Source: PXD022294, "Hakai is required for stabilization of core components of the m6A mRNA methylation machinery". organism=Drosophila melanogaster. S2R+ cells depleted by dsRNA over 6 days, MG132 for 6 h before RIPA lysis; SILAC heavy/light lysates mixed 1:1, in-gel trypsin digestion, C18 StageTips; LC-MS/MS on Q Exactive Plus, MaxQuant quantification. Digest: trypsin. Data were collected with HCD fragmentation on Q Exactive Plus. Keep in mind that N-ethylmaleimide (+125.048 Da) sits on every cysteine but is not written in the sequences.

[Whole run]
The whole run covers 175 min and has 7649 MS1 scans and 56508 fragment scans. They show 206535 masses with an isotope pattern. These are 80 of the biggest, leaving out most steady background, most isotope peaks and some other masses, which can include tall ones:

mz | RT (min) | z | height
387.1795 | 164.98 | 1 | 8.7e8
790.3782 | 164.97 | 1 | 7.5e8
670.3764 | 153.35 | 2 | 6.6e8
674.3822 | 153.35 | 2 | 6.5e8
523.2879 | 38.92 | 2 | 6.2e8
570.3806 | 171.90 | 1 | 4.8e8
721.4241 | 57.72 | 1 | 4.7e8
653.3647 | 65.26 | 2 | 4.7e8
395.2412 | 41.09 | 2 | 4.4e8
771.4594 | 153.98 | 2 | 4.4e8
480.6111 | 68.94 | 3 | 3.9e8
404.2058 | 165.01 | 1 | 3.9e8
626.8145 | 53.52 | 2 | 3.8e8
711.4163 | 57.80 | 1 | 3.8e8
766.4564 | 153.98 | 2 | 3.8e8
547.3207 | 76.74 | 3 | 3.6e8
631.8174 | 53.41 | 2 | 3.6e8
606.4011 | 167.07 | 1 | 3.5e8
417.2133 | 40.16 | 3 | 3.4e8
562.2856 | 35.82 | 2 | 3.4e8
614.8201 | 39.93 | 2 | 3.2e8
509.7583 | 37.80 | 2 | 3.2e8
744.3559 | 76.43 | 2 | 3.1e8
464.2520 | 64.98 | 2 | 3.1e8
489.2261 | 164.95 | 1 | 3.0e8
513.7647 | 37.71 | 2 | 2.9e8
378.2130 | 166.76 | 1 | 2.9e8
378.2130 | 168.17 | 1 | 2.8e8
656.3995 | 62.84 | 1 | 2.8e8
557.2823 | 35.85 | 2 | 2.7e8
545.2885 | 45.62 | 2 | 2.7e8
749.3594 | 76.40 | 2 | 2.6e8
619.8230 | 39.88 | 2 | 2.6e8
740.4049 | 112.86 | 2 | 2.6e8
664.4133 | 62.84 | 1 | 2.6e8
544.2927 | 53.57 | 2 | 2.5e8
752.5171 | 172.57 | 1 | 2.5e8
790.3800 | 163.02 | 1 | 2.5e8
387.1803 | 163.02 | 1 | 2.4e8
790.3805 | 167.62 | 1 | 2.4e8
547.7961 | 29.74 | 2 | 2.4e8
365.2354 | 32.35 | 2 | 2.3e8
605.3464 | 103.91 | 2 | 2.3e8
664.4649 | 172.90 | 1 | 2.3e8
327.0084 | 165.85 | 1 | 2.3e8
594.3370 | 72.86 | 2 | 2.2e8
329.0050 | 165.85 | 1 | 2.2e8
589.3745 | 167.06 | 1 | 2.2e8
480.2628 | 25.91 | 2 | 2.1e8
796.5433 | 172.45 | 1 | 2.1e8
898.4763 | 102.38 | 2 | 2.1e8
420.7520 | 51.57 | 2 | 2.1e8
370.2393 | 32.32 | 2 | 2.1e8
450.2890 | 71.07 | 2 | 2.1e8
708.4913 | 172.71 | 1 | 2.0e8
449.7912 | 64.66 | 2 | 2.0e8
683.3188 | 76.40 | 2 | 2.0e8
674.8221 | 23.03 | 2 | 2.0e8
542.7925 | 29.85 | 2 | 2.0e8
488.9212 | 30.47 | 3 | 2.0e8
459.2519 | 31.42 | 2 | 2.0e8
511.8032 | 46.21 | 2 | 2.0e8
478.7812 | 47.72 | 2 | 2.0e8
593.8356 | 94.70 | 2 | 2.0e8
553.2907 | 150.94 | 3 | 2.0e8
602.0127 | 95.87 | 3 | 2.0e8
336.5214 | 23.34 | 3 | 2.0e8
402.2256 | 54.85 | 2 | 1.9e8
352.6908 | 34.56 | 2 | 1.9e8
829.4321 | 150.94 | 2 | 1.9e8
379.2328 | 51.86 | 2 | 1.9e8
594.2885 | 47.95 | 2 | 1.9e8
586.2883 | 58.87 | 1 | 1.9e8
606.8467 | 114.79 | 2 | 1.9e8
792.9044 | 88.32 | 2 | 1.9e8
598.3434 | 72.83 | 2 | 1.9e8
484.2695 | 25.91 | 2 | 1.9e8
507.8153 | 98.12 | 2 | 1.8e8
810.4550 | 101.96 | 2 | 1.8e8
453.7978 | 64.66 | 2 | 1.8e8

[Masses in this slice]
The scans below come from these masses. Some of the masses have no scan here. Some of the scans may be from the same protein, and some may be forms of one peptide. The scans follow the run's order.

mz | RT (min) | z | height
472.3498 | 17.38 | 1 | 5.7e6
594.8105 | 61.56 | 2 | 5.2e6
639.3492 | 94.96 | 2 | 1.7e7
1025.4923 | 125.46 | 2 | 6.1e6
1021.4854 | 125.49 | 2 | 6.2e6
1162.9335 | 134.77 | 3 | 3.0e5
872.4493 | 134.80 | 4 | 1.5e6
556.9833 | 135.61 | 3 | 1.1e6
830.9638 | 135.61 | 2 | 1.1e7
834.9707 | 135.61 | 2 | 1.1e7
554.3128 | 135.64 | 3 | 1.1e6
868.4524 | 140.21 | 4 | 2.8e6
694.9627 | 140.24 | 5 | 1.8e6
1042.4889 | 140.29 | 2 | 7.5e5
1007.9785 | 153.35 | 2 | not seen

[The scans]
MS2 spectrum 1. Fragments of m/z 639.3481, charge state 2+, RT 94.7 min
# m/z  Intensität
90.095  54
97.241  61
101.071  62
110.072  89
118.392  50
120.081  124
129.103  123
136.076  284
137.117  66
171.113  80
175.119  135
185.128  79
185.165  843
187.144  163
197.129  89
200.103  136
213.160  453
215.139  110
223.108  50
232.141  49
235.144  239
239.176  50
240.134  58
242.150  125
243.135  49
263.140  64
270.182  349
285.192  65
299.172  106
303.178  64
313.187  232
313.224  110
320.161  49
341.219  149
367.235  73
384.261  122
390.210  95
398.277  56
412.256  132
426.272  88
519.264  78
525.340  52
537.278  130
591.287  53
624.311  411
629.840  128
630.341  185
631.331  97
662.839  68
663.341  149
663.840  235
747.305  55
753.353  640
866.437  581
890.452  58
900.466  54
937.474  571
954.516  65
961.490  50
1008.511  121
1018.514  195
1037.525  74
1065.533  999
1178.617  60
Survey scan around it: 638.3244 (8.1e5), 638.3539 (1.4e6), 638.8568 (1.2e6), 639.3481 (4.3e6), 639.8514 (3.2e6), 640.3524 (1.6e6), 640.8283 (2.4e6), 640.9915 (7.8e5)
What each peak is: y1 +R = 175.119; y2 +G = 232.141; y3 +A = 303.178; y4 +S = 390.210; y5 +F = 537.278; y6 +S = 624.311; y7 +E = 753.353; y8 +L = 866.437; y9 +A = 937.474; y10 +A = 1008.511; y11 +G = 1065.533; y12 +L = 1178.617; b2 +VL = 213.160; b3 +G = 270.182; b4 +A = 341.219; b5 +A = 412.256; b6 +L = 525.340; y5-H2O = 519.264; a2 = 185.165; a4 = 313.224; a5 = 384.261; prec-H2O²⁺ = 630.341; LG internal = 171.113; AL internal = 185.128; GAA internal = 200.103; LE-CO internal = 215.139; LGA internal = 242.150; LE internal = 243.135; LGAA internal = 313.187; Imm-F = 120.081
Peptide candidates:
- VLGAALESFSAGR - confident, 99%

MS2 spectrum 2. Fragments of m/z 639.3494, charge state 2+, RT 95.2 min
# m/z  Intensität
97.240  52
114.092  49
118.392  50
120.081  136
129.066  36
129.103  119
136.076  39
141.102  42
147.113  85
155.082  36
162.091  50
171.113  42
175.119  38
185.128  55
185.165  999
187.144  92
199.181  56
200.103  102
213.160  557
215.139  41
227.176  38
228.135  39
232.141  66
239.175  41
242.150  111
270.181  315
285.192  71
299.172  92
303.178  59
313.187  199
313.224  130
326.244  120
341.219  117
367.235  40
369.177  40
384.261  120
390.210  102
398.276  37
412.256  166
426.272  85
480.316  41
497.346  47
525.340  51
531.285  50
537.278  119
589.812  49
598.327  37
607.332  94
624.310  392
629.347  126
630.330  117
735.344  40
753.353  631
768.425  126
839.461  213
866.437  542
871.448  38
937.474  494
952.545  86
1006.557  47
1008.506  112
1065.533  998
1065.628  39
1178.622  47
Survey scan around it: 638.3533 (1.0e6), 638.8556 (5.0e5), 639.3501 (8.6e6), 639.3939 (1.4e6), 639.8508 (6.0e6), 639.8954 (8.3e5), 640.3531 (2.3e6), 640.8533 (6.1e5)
The same precursor as scan 1 and at about the same time. Recurring here: scan 1's y5, y6, y7, y8, y9, y10, y11 and y12.
What each peak is: y1 +R = 175.119; y2 +G = 232.141; y3 +A = 303.178; y4 +S = 390.210; y5 +F = 537.278; y6 +S = 624.310; y7 +E = 753.353; y8 +L = 866.437; y9 +A = 937.474; y10 +A = 1008.506; y11 +G = 1065.533; y12 +L = 1178.622; y12²⁺ = 589.812; b2 +VL = 213.160; b3 +G = 270.181; b4 +A = 341.219; b5 +A = 412.256; b6 +L = 525.340; y7-H2O = 735.344; a2 = 185.165; a4 = 313.224; a5 = 384.261; a6 = 497.346; GA internal = 129.066; LG internal = 171.113; AL internal = 185.128; GAA internal = 200.103; LGA internal = 242.150; LGAA internal = 313.187; Imm-F = 120.081
Peptide candidates:
- VLGAALESFSAGR - confident, 99%

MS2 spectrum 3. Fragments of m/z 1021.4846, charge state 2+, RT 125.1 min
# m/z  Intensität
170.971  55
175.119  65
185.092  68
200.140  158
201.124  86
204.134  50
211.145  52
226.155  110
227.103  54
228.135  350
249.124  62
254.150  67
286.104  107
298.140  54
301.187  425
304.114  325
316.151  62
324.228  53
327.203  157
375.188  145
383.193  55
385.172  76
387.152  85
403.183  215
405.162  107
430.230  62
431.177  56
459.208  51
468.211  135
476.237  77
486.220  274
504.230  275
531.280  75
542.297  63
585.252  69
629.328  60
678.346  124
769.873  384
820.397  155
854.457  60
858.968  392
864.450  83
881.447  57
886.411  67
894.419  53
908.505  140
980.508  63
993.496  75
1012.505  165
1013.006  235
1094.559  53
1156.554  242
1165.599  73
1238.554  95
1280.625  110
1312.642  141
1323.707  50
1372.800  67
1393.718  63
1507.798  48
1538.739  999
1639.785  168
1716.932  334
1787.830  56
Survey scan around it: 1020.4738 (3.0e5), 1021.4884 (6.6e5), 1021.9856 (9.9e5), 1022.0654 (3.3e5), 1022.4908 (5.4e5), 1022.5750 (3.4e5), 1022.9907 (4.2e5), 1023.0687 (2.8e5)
What each peak is: y2 +GK = 204.134; y3 +P = 301.187; y4 +E = 430.230; y5 +T = 531.280; y6 +F = 678.346; y8 +SV = 864.450; y9 +E = 993.496; y10 +Y = 1156.554; y12 +GV = 1312.642; y14 +PE = 1538.739; y14²⁺ = 769.873; y15 +T = 1639.785; y15²⁺ = 820.397; b3 +TSD = 304.114; b4 +V = 403.183; b5 +T = 504.230; b9 = 886.411; b3-H2O = 286.104; b4-H2O = 385.172; b5-H2O = 486.220; a4 = 375.188; a5 = 476.237; VT internal = 201.124; PE internal = 227.103; FT internal = 249.124; DVT-H2O internal = 298.140; DVT internal = 316.151; PEGV internal = 383.193
Peptide candidates:
- TSDVTPEGVYESVFTEPGK - confident, 99%
Probable co-eluting peptide: NIVPILLDANVSNYDKVR [z=2] - y1 = 175.119; b2 = 228.135; b3 = 327.203; y7 = 881.447; y9 = 1094.559; y10 = 1165.599; y11 = 1280.625; y15 = 1716.932

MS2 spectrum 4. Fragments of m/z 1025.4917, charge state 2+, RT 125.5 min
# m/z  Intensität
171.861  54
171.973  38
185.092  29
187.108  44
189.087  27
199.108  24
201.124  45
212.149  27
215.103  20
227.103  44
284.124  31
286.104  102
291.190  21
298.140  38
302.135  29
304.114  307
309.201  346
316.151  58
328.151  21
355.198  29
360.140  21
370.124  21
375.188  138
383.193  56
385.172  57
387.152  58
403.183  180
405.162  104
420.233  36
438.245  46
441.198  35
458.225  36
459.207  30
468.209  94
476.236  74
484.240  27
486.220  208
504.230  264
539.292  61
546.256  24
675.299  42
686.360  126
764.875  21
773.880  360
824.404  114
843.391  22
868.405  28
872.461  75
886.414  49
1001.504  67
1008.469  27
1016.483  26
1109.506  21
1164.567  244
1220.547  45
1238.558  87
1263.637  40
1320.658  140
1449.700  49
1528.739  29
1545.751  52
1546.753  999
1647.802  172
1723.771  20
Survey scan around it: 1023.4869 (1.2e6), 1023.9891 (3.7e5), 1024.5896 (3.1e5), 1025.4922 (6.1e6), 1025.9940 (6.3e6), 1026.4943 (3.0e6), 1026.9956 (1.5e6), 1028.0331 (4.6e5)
Relative to scan 3, this peptide measures about 8.01 Da heavier. Shared peaks include that scan's b3, b4, b5 and b9. Moved by the same mass: scan 3's y2 to 212.149, y3 to 309.201, y4 to 438.245, y5 to 539.292, y6 to 686.360.
What each peak is: y2 +GK(+8) = 212.149; y3 +P = 309.201; y4 +E = 438.245; y5 +T = 539.292; y6 +F = 686.360; y8 +SV = 872.461; y9 +E = 1001.504; y10 +Y = 1164.567; y11 +V = 1263.637; y12 +G = 1320.658; y13 +E = 1449.700; y14 +P = 1546.753; y14²⁺ = 773.880; y15 +T = 1647.802; y15²⁺ = 824.404; b2 +TS = 189.087; b3 +D = 304.114; b4 +V = 403.183; b5 +T = 504.230; b9 = 886.414; y3-H2O = 291.190; y4-H2O = 420.233; y14-H2O = 1528.739; y14-H2O²⁺ = 764.875; b3-H2O = 286.104; b4-H2O = 385.172; b5-H2O = 486.220; b9-H2O = 868.405; b16-H2O = 1723.771; a4 = 375.188; a5 = 476.236; prec-H2O²⁺ = 1016.483; SV internal = 187.108; TP internal = 199.108; VT internal = 201.124; DV internal = 215.103; PE internal = 227.103; PEG internal = 284.124; DVT-H2O internal = 298.140; SDV internal = 302.135; DVT internal = 316.151; TPE internal = 328.151; PEGV internal = 383.193; PEGVY internal = 546.256; PEGVYE internal = 675.299
Peptide candidates:
- TSDVTPEGVYESVFTEPGK(+8) - confident, 99%

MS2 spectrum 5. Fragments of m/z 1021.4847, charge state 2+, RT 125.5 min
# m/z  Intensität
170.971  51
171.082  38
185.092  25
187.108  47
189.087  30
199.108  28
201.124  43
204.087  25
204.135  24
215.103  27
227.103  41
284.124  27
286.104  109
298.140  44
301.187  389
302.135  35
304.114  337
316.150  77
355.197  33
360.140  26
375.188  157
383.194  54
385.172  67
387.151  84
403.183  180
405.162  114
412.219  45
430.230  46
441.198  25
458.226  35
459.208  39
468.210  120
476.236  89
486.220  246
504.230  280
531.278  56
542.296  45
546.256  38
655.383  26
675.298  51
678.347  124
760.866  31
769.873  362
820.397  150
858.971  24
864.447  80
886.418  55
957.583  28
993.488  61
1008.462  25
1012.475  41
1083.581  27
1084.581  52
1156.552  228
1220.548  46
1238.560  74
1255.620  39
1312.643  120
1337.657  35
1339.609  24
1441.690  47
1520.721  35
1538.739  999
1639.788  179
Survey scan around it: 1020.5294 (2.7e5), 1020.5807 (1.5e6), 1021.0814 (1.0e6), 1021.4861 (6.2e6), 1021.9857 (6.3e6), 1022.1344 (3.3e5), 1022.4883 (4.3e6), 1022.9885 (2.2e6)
Same precursor as scan 3 and at about the same time. Shared peaks include scan 3's y8, y9, y10, y12, y14, y14²⁺, y15 and y15²⁺.
What each peak is: y2 +GK = 204.135; y3 +P = 301.187; y4 +E = 430.230; y5 +T = 531.278; y6 +F = 678.347; y8 +SV = 864.447; y9 +E = 993.488; y10 +Y = 1156.552; y11 +V = 1255.620; y12 +G = 1312.643; y13 +E = 1441.690; y14 +P = 1538.739; y14²⁺ = 769.873; y15 +T = 1639.788; y15²⁺ = 820.397; b2 +TS = 189.087; b3 +D = 304.114; b4 +V = 403.183; b5 +T = 504.230; b9 = 886.418; y2-NH3 = 187.108; y4-H2O = 412.219; y14-H2O = 1520.721; y14-H2O²⁺ = 760.866; b3-H2O = 286.104; b4-H2O = 385.172; b5-H2O = 486.220; a4 = 375.188; a5 = 476.236; prec-H2O²⁺ = 1012.475; TP internal = 199.108; VT internal = 201.124; DV internal = 215.103; PE internal = 227.103; PEG internal = 284.124; DVT-H2O internal = 298.140; SDV internal = 302.135; DVT internal = 316.150; PEGV internal = 383.194; PEGVY internal = 546.256; PEGVYE internal = 675.298
Peptide candidates:
- TSDVTPEGVYESVFTEPGK - confident, 99%

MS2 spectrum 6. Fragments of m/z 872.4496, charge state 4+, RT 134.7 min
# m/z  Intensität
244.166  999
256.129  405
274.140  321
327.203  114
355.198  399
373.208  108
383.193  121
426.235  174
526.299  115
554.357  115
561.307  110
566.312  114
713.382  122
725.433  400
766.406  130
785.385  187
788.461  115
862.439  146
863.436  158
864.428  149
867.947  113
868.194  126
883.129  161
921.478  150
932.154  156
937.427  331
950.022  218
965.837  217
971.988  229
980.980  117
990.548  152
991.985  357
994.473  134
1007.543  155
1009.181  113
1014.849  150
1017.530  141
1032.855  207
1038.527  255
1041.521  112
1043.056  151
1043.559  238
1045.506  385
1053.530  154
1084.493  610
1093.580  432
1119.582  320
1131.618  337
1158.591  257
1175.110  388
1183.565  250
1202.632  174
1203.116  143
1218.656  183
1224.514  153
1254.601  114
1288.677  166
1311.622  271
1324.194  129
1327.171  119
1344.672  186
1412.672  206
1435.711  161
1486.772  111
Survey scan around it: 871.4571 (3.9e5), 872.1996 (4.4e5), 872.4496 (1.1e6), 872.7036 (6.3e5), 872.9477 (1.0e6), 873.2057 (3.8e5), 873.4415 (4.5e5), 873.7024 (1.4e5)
What each peak is: y2 +PK = 244.166; y6 = 725.433; y17²⁺ = 950.022; y18²⁺ +D = 1007.543; y19²⁺ +A = 1043.056; y20²⁺ +T = 1093.580; y21²⁺ +Y = 1175.110; y23²⁺ +NL = 1288.677; y24²⁺ +A = 1324.194; y24³⁺ = 883.129; y25³⁺ +F = 932.154; y26³⁺ +T = 965.837; y27³⁺ +M(ox) = 1014.849; y28³⁺ +A = 1038.527; b3 +TAT = 274.140; b4 +V = 373.208; b3-H2O = 256.129; b4-H2O = 355.198; b5-H2O = 426.235; prec-NH3⁴⁺ = 867.947; prec-NH3⁴⁺ iso1 = 868.194; y19²⁺ iso1 = 1043.559
Peptide candidates:
- TATVAM(ox)TFANLYTADGQNHGLHGFLIPIRDPK as its M+1 isotope - fairly confident, 90%

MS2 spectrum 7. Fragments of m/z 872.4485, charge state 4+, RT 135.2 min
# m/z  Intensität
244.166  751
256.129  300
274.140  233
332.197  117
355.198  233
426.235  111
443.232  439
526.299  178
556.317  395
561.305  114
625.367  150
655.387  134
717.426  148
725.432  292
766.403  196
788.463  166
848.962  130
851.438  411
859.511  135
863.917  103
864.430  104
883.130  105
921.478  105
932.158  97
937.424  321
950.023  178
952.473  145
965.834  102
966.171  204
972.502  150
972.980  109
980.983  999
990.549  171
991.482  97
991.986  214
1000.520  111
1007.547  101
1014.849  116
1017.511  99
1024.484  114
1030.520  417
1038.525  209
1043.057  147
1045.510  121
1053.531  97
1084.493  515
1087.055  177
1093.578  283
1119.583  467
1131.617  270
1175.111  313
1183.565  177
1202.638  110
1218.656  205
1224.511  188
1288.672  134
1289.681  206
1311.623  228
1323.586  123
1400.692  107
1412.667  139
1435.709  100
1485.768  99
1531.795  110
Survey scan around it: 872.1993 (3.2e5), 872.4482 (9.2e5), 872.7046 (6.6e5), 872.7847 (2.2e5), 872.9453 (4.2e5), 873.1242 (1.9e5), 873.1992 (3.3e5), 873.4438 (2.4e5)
What each peak is: y2 +PK = 244.166; y6 = 725.432; y17²⁺ = 950.023; y18²⁺ +D = 1007.547; y19²⁺ +A = 1043.057; y20²⁺ +T = 1093.578; y21²⁺ +Y = 1175.111; y23²⁺ +NL = 1288.672; y24³⁺ +A = 883.130; y25³⁺ +F = 932.158; y26³⁺ +T = 965.834; y27³⁺ +M(ox) = 1014.849; y28³⁺ +A = 1038.525; b3 +TAT = 274.140; b10 = 1024.484; y15-NH3²⁺ = 848.962; b3-H2O = 256.129; b4-H2O = 355.198; b5-H2O = 426.235; y26³⁺ iso1 = 966.171
Peptide candidates:
- TATVAM(ox)TFANLYTADGQNHGLHGFLIPIRDPK as its M+1 isotope - fairly confident, 90%

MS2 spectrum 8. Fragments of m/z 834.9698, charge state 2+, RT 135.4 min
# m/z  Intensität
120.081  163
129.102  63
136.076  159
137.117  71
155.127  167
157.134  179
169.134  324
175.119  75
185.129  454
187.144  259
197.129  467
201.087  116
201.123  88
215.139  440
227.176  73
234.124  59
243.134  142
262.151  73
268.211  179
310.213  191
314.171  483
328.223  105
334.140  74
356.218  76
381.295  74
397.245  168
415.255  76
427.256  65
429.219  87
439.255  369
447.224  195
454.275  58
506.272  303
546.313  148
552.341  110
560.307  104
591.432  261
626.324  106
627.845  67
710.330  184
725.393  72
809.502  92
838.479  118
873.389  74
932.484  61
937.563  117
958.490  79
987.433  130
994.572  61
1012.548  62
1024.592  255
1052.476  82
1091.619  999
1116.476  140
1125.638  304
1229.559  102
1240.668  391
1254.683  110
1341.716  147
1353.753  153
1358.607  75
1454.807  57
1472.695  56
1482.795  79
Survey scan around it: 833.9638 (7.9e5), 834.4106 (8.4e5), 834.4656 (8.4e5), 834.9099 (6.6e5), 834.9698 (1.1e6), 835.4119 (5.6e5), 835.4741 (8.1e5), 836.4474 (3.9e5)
What each peak is: y1 +K(+8) = 155.127; y4 +IGE = 454.275; y6 +GD = 626.324; y7 +V = 725.393; y8 +L = 838.479; y10 +GV = 994.572; y11 +P = 1091.619; y11²⁺ = 546.313; y12 +Y = 1254.683; y12²⁺ = 627.845; y13 +S = 1341.716; y14 +L = 1454.807; b2 +TL = 215.139; b3 +L = 328.223; b4 +S = 415.255; y1-H2O = 137.117; b2-H2O = 197.129; b3-H2O = 310.213; b4-H2O = 397.245; b5-H2O = 560.307; a2 = 187.144; Imm-Y = 136.076
Peptide candidates:
- TLLSYPGVLVGDIGEK(+8) - confident, 99%

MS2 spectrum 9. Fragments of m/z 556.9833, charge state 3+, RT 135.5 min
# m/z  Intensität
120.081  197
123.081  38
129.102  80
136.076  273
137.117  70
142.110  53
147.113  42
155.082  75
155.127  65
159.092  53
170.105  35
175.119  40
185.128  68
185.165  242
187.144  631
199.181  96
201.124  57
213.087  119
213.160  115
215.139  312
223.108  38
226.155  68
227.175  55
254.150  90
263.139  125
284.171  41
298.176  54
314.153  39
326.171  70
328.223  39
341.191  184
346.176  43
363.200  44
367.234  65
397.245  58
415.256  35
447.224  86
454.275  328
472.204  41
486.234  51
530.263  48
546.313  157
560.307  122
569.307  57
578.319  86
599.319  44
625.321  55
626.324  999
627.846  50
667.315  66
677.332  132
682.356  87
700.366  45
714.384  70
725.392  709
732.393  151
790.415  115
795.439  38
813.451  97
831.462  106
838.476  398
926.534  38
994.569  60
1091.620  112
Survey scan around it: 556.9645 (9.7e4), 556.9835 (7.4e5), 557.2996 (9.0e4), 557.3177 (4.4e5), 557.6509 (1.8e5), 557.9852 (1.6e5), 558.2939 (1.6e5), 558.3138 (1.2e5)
The same neutral mass as scan 8, at another charge and at about the same time. Shared peaks include scan 8's y4, y6, y7, y8, y10, y11, y11²⁺ and y12²⁺.
What each peak is: y1 +K(+8) = 155.127; y2 +E = 284.171; y3 +G = 341.191; y4 +I = 454.275; y5 +D = 569.307; y6 +G = 626.324; y7 +V = 725.392; y7²⁺ = 363.200; y8 +L = 838.476; y10 +GV = 994.569; y11 +P = 1091.620; y11²⁺ = 546.313; y12²⁺ +Y = 627.846; b2 +TL = 215.139; b3 +L = 328.223; b4 +S = 415.256; b5 +Y = 578.319; b7 +PG = 732.393; b8 +V = 831.462; y1-H2O = 137.117; b4-H2O = 397.245; b5-H2O = 560.307; b7-H2O = 714.384; b8-H2O = 813.451; b9-H2O = 926.534; a2 = 187.144; PG internal = 155.082; VL-CO internal = 185.165; LL-CO internal = 199.181; LS internal = 201.124; VL internal = 213.160; LL internal = 227.175; PGV internal = 254.150; PGVL internal = 367.234; Imm-Y = 136.076
Peptide candidates:
- TLLSYPGVLVGDIGEK(+8) - confident, 99%

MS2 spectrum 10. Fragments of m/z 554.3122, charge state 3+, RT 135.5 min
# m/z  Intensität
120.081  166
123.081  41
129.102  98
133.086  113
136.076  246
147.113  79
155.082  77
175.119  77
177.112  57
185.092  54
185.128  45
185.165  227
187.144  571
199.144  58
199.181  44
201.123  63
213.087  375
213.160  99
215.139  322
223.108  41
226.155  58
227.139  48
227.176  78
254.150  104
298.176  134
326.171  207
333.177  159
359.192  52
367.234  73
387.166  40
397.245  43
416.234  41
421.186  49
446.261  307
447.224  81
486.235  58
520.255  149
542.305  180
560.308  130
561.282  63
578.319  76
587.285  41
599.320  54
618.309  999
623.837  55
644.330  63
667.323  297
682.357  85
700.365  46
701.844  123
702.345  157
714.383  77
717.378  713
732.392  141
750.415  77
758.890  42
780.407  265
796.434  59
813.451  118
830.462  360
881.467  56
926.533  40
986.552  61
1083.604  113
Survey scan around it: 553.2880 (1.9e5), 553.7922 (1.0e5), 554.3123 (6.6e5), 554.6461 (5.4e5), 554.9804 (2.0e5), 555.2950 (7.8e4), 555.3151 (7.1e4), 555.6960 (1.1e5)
Relative to scan 8, this peptide measures about 8.01 Da lighter. The peaks in common include that scan's b2. Shifted by that mass: that scan's y1 to 147.113, y4 to 446.261, y6 to 618.309, y7 to 717.378, y8 to 830.462.
What each peak is: y1 +K = 147.113; y3 +GE = 333.177; y4 +I = 446.261; y5 +D = 561.282; y6 +G = 618.309; y7 +V = 717.378; y7²⁺ = 359.192; y8 +L = 830.462; y10 +GV = 986.552; y11 +P = 1083.604; y11²⁺ = 542.305; y12²⁺ +Y = 623.837; b2 +TL = 215.139; b5 +LSY = 578.319; b7 +PG = 732.392; y1-H2O = 129.102; b4-H2O = 397.245; b5-H2O = 560.308; b7-H2O = 714.383; b8-H2O = 813.451; b9-H2O = 926.533; a2 = 187.144; PG internal = 155.082; VL-CO internal = 185.165; LL-CO internal = 199.181; LS internal = 201.123; VL internal = 213.160; LL internal = 227.176; PGV internal = 254.150; PGVL internal = 367.234; Imm-Y = 136.076
Peptide candidates:
- TLLSYPGVLVGDIGEK - confident, 99%

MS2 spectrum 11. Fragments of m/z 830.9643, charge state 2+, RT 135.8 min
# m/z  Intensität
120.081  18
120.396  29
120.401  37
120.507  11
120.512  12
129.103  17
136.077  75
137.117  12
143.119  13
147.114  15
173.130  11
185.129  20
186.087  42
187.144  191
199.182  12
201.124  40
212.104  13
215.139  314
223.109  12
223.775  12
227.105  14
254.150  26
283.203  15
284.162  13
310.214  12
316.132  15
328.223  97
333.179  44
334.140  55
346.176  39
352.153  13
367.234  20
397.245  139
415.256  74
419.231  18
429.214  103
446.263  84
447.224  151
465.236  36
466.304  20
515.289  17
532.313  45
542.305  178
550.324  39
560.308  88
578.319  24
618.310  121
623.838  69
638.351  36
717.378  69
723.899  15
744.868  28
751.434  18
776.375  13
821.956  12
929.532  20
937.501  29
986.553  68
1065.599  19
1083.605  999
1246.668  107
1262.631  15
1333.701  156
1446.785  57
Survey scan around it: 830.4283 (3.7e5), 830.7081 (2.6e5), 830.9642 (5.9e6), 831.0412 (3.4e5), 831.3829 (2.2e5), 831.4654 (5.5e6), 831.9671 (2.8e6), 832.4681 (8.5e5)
Same neutral mass as scan 10, in a different charge state and at about the same time. Recurring here: scan 10's y3, y4, y6, y7, y10, y11, y11²⁺ and y12²⁺.
What each peak is: y1 +K = 147.114; y3 +GE = 333.179; y4 +I = 446.263; y6 +GD = 618.310; y7 +V = 717.378; y9 +VL = 929.532; y10 +G = 986.553; y11 +P = 1083.605; y11²⁺ = 542.305; y12 +Y = 1246.668; y12²⁺ = 623.838; y13 +S = 1333.701; y14 +L = 1446.785; y14²⁺ = 723.899; b2 +TL = 215.139; b3 +L = 328.223; b4 +S = 415.256; b5 +Y = 578.319; y1-H2O = 129.103; y11-H2O = 1065.599; b3-H2O = 310.214; b4-H2O = 397.245; b5-H2O = 560.308; a2 = 187.144; a5 = 550.324; prec-H2O²⁺ = 821.956; LS-CO internal = 173.130; LS internal = 201.124; PGV internal = 254.150; PGVL internal = 367.234; PGVLV internal = 466.304; Imm-Y = 136.077
Peptide candidates:
- TLLSYPGVLVGDIGEK - confident, 99%

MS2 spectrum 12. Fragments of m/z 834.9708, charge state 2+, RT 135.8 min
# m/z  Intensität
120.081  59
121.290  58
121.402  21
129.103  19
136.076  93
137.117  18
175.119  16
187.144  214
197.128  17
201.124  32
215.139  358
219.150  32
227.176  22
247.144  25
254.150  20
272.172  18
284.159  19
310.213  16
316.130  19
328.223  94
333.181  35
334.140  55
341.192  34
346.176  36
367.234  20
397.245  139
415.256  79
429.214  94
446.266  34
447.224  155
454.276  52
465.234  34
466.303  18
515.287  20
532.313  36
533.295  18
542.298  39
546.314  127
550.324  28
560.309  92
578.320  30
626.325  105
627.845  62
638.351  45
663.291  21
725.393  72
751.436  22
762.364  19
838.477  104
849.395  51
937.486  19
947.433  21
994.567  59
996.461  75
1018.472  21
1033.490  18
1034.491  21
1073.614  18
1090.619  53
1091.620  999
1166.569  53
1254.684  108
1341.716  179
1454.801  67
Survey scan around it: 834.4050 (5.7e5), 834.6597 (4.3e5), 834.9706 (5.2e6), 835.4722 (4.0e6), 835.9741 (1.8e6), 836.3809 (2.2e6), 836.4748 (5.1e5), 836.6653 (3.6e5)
The same neutral mass as scan 9, at another charge and at about the same time. The peaks in common include scan 9's y4, y6, y7, y8, y10, y11, y11²⁺ and y12²⁺.
What each peak is: y3 +GEK(+8) = 341.192; y4 +I = 454.276; y6 +GD = 626.325; y7 +V = 725.393; y8 +L = 838.477; y10 +GV = 994.567; y11 +P = 1091.620; y11²⁺ = 546.314; y12 +Y = 1254.684; y12²⁺ = 627.845; y13 +S = 1341.716; y14 +L = 1454.801; b2 +TL = 215.139; b3 +L = 328.223; b4 +S = 415.256; b5 +Y = 578.320; y1-H2O = 137.117; y11-H2O = 1073.614; b2-H2O = 197.128; b3-H2O = 310.213; b4-H2O = 397.245; b5-H2O = 560.309; a2 = 187.144; a5 = 550.324; LS internal = 201.124; LL internal = 227.176; PGV internal = 254.150; PGVL internal = 367.234; PGVLV internal = 466.303; Imm-Y = 136.076
Peptide candidates:
- TLLSYPGVLVGDIGEK(+8) - confident, 99%

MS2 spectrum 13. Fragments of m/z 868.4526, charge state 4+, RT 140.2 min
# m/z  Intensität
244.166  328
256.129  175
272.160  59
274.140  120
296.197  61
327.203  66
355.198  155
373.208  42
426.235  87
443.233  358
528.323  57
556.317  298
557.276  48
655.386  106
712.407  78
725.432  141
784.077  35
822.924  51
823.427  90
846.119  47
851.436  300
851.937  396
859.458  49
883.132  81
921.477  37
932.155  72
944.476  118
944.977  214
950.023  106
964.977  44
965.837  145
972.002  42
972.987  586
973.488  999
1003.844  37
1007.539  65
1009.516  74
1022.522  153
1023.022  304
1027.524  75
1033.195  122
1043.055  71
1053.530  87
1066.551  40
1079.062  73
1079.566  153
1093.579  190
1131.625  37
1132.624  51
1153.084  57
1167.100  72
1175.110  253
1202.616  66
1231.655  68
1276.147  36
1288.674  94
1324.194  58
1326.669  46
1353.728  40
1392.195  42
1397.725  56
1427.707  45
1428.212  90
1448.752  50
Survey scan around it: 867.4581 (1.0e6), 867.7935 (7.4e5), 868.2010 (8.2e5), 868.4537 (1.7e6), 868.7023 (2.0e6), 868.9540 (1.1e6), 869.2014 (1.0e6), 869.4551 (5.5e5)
What each peak is: y2 +PK = 244.166; y6 = 725.432; y17²⁺ = 950.023; y18²⁺ +D = 1007.539; y19²⁺ +A = 1043.055; y20²⁺ +T = 1093.579; y21²⁺ +Y = 1175.110; y22²⁺ +L = 1231.655; y23²⁺ +N = 1288.674; y23³⁺ = 859.458; y24²⁺ +A = 1324.194; y24³⁺ = 883.132; y25²⁺ +F = 1397.725; y25³⁺ = 932.155; y26³⁺ +T = 965.837; y27³⁺ +M = 1009.516; y28³⁺ +A = 1033.195; b3 +TAT = 274.140; b4 +V = 373.208; b3-H2O = 256.129; b4-H2O = 355.198; b5-H2O = 426.235; b6-H2O = 557.276; ATV internal = 272.160
Peptide candidates:
- TATVAMTFANLYTADGQNHGLHGFLIPIRDPK as its M+1 isotope - fairly confident, 90%

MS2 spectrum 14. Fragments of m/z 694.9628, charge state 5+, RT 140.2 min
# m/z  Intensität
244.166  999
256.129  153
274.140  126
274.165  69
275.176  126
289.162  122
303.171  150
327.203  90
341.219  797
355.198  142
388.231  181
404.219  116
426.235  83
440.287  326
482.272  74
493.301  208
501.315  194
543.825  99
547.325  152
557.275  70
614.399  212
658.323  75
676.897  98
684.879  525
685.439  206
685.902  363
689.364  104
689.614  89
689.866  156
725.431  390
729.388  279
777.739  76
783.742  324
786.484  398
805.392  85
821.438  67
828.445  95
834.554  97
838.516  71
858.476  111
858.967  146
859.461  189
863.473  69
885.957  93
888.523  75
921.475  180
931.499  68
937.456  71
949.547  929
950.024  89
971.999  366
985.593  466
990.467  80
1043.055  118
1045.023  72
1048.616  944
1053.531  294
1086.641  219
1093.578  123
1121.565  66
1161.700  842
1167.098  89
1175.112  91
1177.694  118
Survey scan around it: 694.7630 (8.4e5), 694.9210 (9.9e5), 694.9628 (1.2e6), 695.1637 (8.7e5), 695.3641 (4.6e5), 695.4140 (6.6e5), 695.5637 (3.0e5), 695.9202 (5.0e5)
What each peak is: y2 +PK = 244.166; y6 = 725.431; y7 +I = 838.516; y17²⁺ = 950.024; y19²⁺ +AD = 1043.055; y20²⁺ +T = 1093.578; y20³⁺ = 729.388; y21²⁺ +Y = 1175.112; y21³⁺ = 783.742; y22³⁺ +L = 821.438; b3 +TAT = 274.140; b11 = 1121.565; b3-H2O = 256.129; b4-H2O = 355.198; b5-H2O = 426.235; b6-H2O = 557.275; b7-H2O = 658.323; b8-H2O = 805.392; b10-H2O = 990.467; PIRD internal = 482.272
Peptide candidates:
- TATVAMTFANLYTADGQNHGLHGFLIPIRDPK as its M+1 isotope - fairly confident, 90%

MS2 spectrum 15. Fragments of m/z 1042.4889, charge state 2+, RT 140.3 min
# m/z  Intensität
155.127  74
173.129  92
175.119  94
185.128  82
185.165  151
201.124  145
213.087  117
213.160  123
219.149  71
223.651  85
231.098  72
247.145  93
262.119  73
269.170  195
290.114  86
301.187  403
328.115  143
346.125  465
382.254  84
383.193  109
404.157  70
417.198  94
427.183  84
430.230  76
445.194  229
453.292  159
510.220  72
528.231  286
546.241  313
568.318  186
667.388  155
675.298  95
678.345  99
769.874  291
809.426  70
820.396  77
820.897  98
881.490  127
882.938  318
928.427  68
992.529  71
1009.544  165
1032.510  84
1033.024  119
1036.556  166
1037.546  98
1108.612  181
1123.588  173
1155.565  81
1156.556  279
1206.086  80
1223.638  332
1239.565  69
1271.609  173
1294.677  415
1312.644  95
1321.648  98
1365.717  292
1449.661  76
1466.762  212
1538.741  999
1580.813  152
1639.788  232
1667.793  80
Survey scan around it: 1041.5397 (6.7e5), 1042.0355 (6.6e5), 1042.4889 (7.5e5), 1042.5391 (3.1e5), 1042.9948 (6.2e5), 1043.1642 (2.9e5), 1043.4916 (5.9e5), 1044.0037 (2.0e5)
Against scan 5, the neutral mass is about 42.01 Da heavier. The peaks in common include that scan's y4, y6, y10, y12, y14, y14²⁺, y15 and y15²⁺. Shifted by that mass: that scan's b2 to 231.098, b3 to 346.125, b4 to 445.194, b5 to 546.241, b9 to 928.427.
What each peak is: y3 +PGK = 301.187; y4 +E = 430.230; y6 +FT = 678.345; y10 = 1156.556; y12 +GV = 1312.644; y14 +PE = 1538.741; y14²⁺ = 769.874; y15 +T = 1639.788; y15²⁺ = 820.396; b2 +(ac)-TS = 231.098; b3 +D = 346.125; b4 +V = 445.194; b5 +T = 546.241; b9 = 928.427; b2-H2O = 213.087; b3-H2O = 328.115; b4-H2O = 427.183; b5-H2O = 528.231; a4 = 417.198; VT-CO internal = 173.129; VT internal = 201.124; VF-CO internal = 219.149; VF internal = 247.145; PEGV internal = 383.193; PEGVYE internal = 675.298; y15²⁺ iso1 = 820.897
Peptide candidates:
- (ac)-TSDVTPEGVYESVFTEPGK - leaning, 80%

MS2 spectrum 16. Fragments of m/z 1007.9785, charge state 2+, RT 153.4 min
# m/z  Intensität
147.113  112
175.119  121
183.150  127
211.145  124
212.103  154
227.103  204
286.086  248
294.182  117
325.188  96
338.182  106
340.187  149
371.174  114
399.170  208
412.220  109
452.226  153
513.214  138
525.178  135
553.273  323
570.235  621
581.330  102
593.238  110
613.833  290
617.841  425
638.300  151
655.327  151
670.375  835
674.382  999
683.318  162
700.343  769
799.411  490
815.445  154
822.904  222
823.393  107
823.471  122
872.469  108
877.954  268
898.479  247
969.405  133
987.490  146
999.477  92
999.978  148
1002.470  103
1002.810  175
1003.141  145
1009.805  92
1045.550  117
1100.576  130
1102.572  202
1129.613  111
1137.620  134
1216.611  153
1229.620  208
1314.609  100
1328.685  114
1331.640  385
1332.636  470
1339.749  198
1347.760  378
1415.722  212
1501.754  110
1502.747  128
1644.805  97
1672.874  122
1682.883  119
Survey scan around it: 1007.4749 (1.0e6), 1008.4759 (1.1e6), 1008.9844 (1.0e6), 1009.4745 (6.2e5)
What each peak is: y1 +R = 175.119; y2 +Y = 338.182; y3 +N = 452.226; y4 +T = 553.273; y5 +F = 700.343; y6 +V = 799.411; y7 +V = 898.479; y8 +F = 1045.550; y9 +G = 1102.572; y10 +N = 1216.611; y11 +D = 1331.640; y13 +GI = 1501.754; b2 +CG = 286.086; b3 +L = 399.170; b4 +N = 513.214; b5 +G = 570.235; b6 +I = 683.318; b9 +DNG = 969.405; b12 +FVV = 1314.609; a3 = 371.174; a6 = 655.327; y11 iso1 = 1332.636; y13 iso1 = 1502.747
Peptide candidates:
- CGLNGIDNGFVVFTNYR as its M+1 isotope - confident, 99%

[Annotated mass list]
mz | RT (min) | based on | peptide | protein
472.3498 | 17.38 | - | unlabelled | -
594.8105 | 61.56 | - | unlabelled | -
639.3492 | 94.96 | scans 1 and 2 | VLGAALESFSAGR | Acyl-coenzyme A oxidase (Q95TH0)
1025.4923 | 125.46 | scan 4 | TSDVTPEGVYESVFTEPGK(+8) | Acyl-coenzyme A oxidase (Q95TH0)
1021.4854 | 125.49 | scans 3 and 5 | TSDVTPEGVYESVFTEPGK | Acyl-coenzyme A oxidase (Q95TH0)
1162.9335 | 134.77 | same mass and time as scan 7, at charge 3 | TATVAM(ox)TFANLYTADGQNHGLHGFLIPIRDPK as its M+1 isotope | Acyl-coenzyme A oxidase (Q95TH0)
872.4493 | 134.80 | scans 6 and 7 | TATVAM(ox)TFANLYTADGQNHGLHGFLIPIRDPK as its M+1 isotope | Acyl-coenzyme A oxidase (Q95TH0)
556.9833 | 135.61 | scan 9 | TLLSYPGVLVGDIGEK(+8) | Acyl-coenzyme A oxidase (Q95TH0)
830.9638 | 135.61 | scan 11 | TLLSYPGVLVGDIGEK | Acyl-coenzyme A oxidase (Q95TH0)
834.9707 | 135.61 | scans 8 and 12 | TLLSYPGVLVGDIGEK(+8) | Acyl-coenzyme A oxidase (Q95TH0)
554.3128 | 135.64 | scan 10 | TLLSYPGVLVGDIGEK | Acyl-coenzyme A oxidase (Q95TH0)
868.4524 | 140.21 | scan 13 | TATVAMTFANLYTADGQNHGLHGFLIPIRDPK as its M+1 isotope | Acyl-coenzyme A oxidase (Q95TH0)
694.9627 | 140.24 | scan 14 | TATVAMTFANLYTADGQNHGLHGFLIPIRDPK as its M+1 isotope | Acyl-coenzyme A oxidase (Q95TH0)
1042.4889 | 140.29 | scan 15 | (ac)-TSDVTPEGVYESVFTEPGK (uncertain) | Acyl-coenzyme A oxidase (Q95TH0), if the peptide is right
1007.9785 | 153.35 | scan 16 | CGLNGIDNGFVVFTNYR as its M+1 isotope | Acyl-coenzyme A oxidase (Q95TH0)

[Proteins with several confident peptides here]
- Scans 1, 2, 3, 4, 5, 6, 7, 8, 9, 10, 11, 12, 13, 14 and 16: 5 peptides of Acyl-coenzyme A oxidase (CG17544, Q95TH0). These scans cover residues 203-267 and 277-308 of its 693 residues. Scan 15 may belong here too.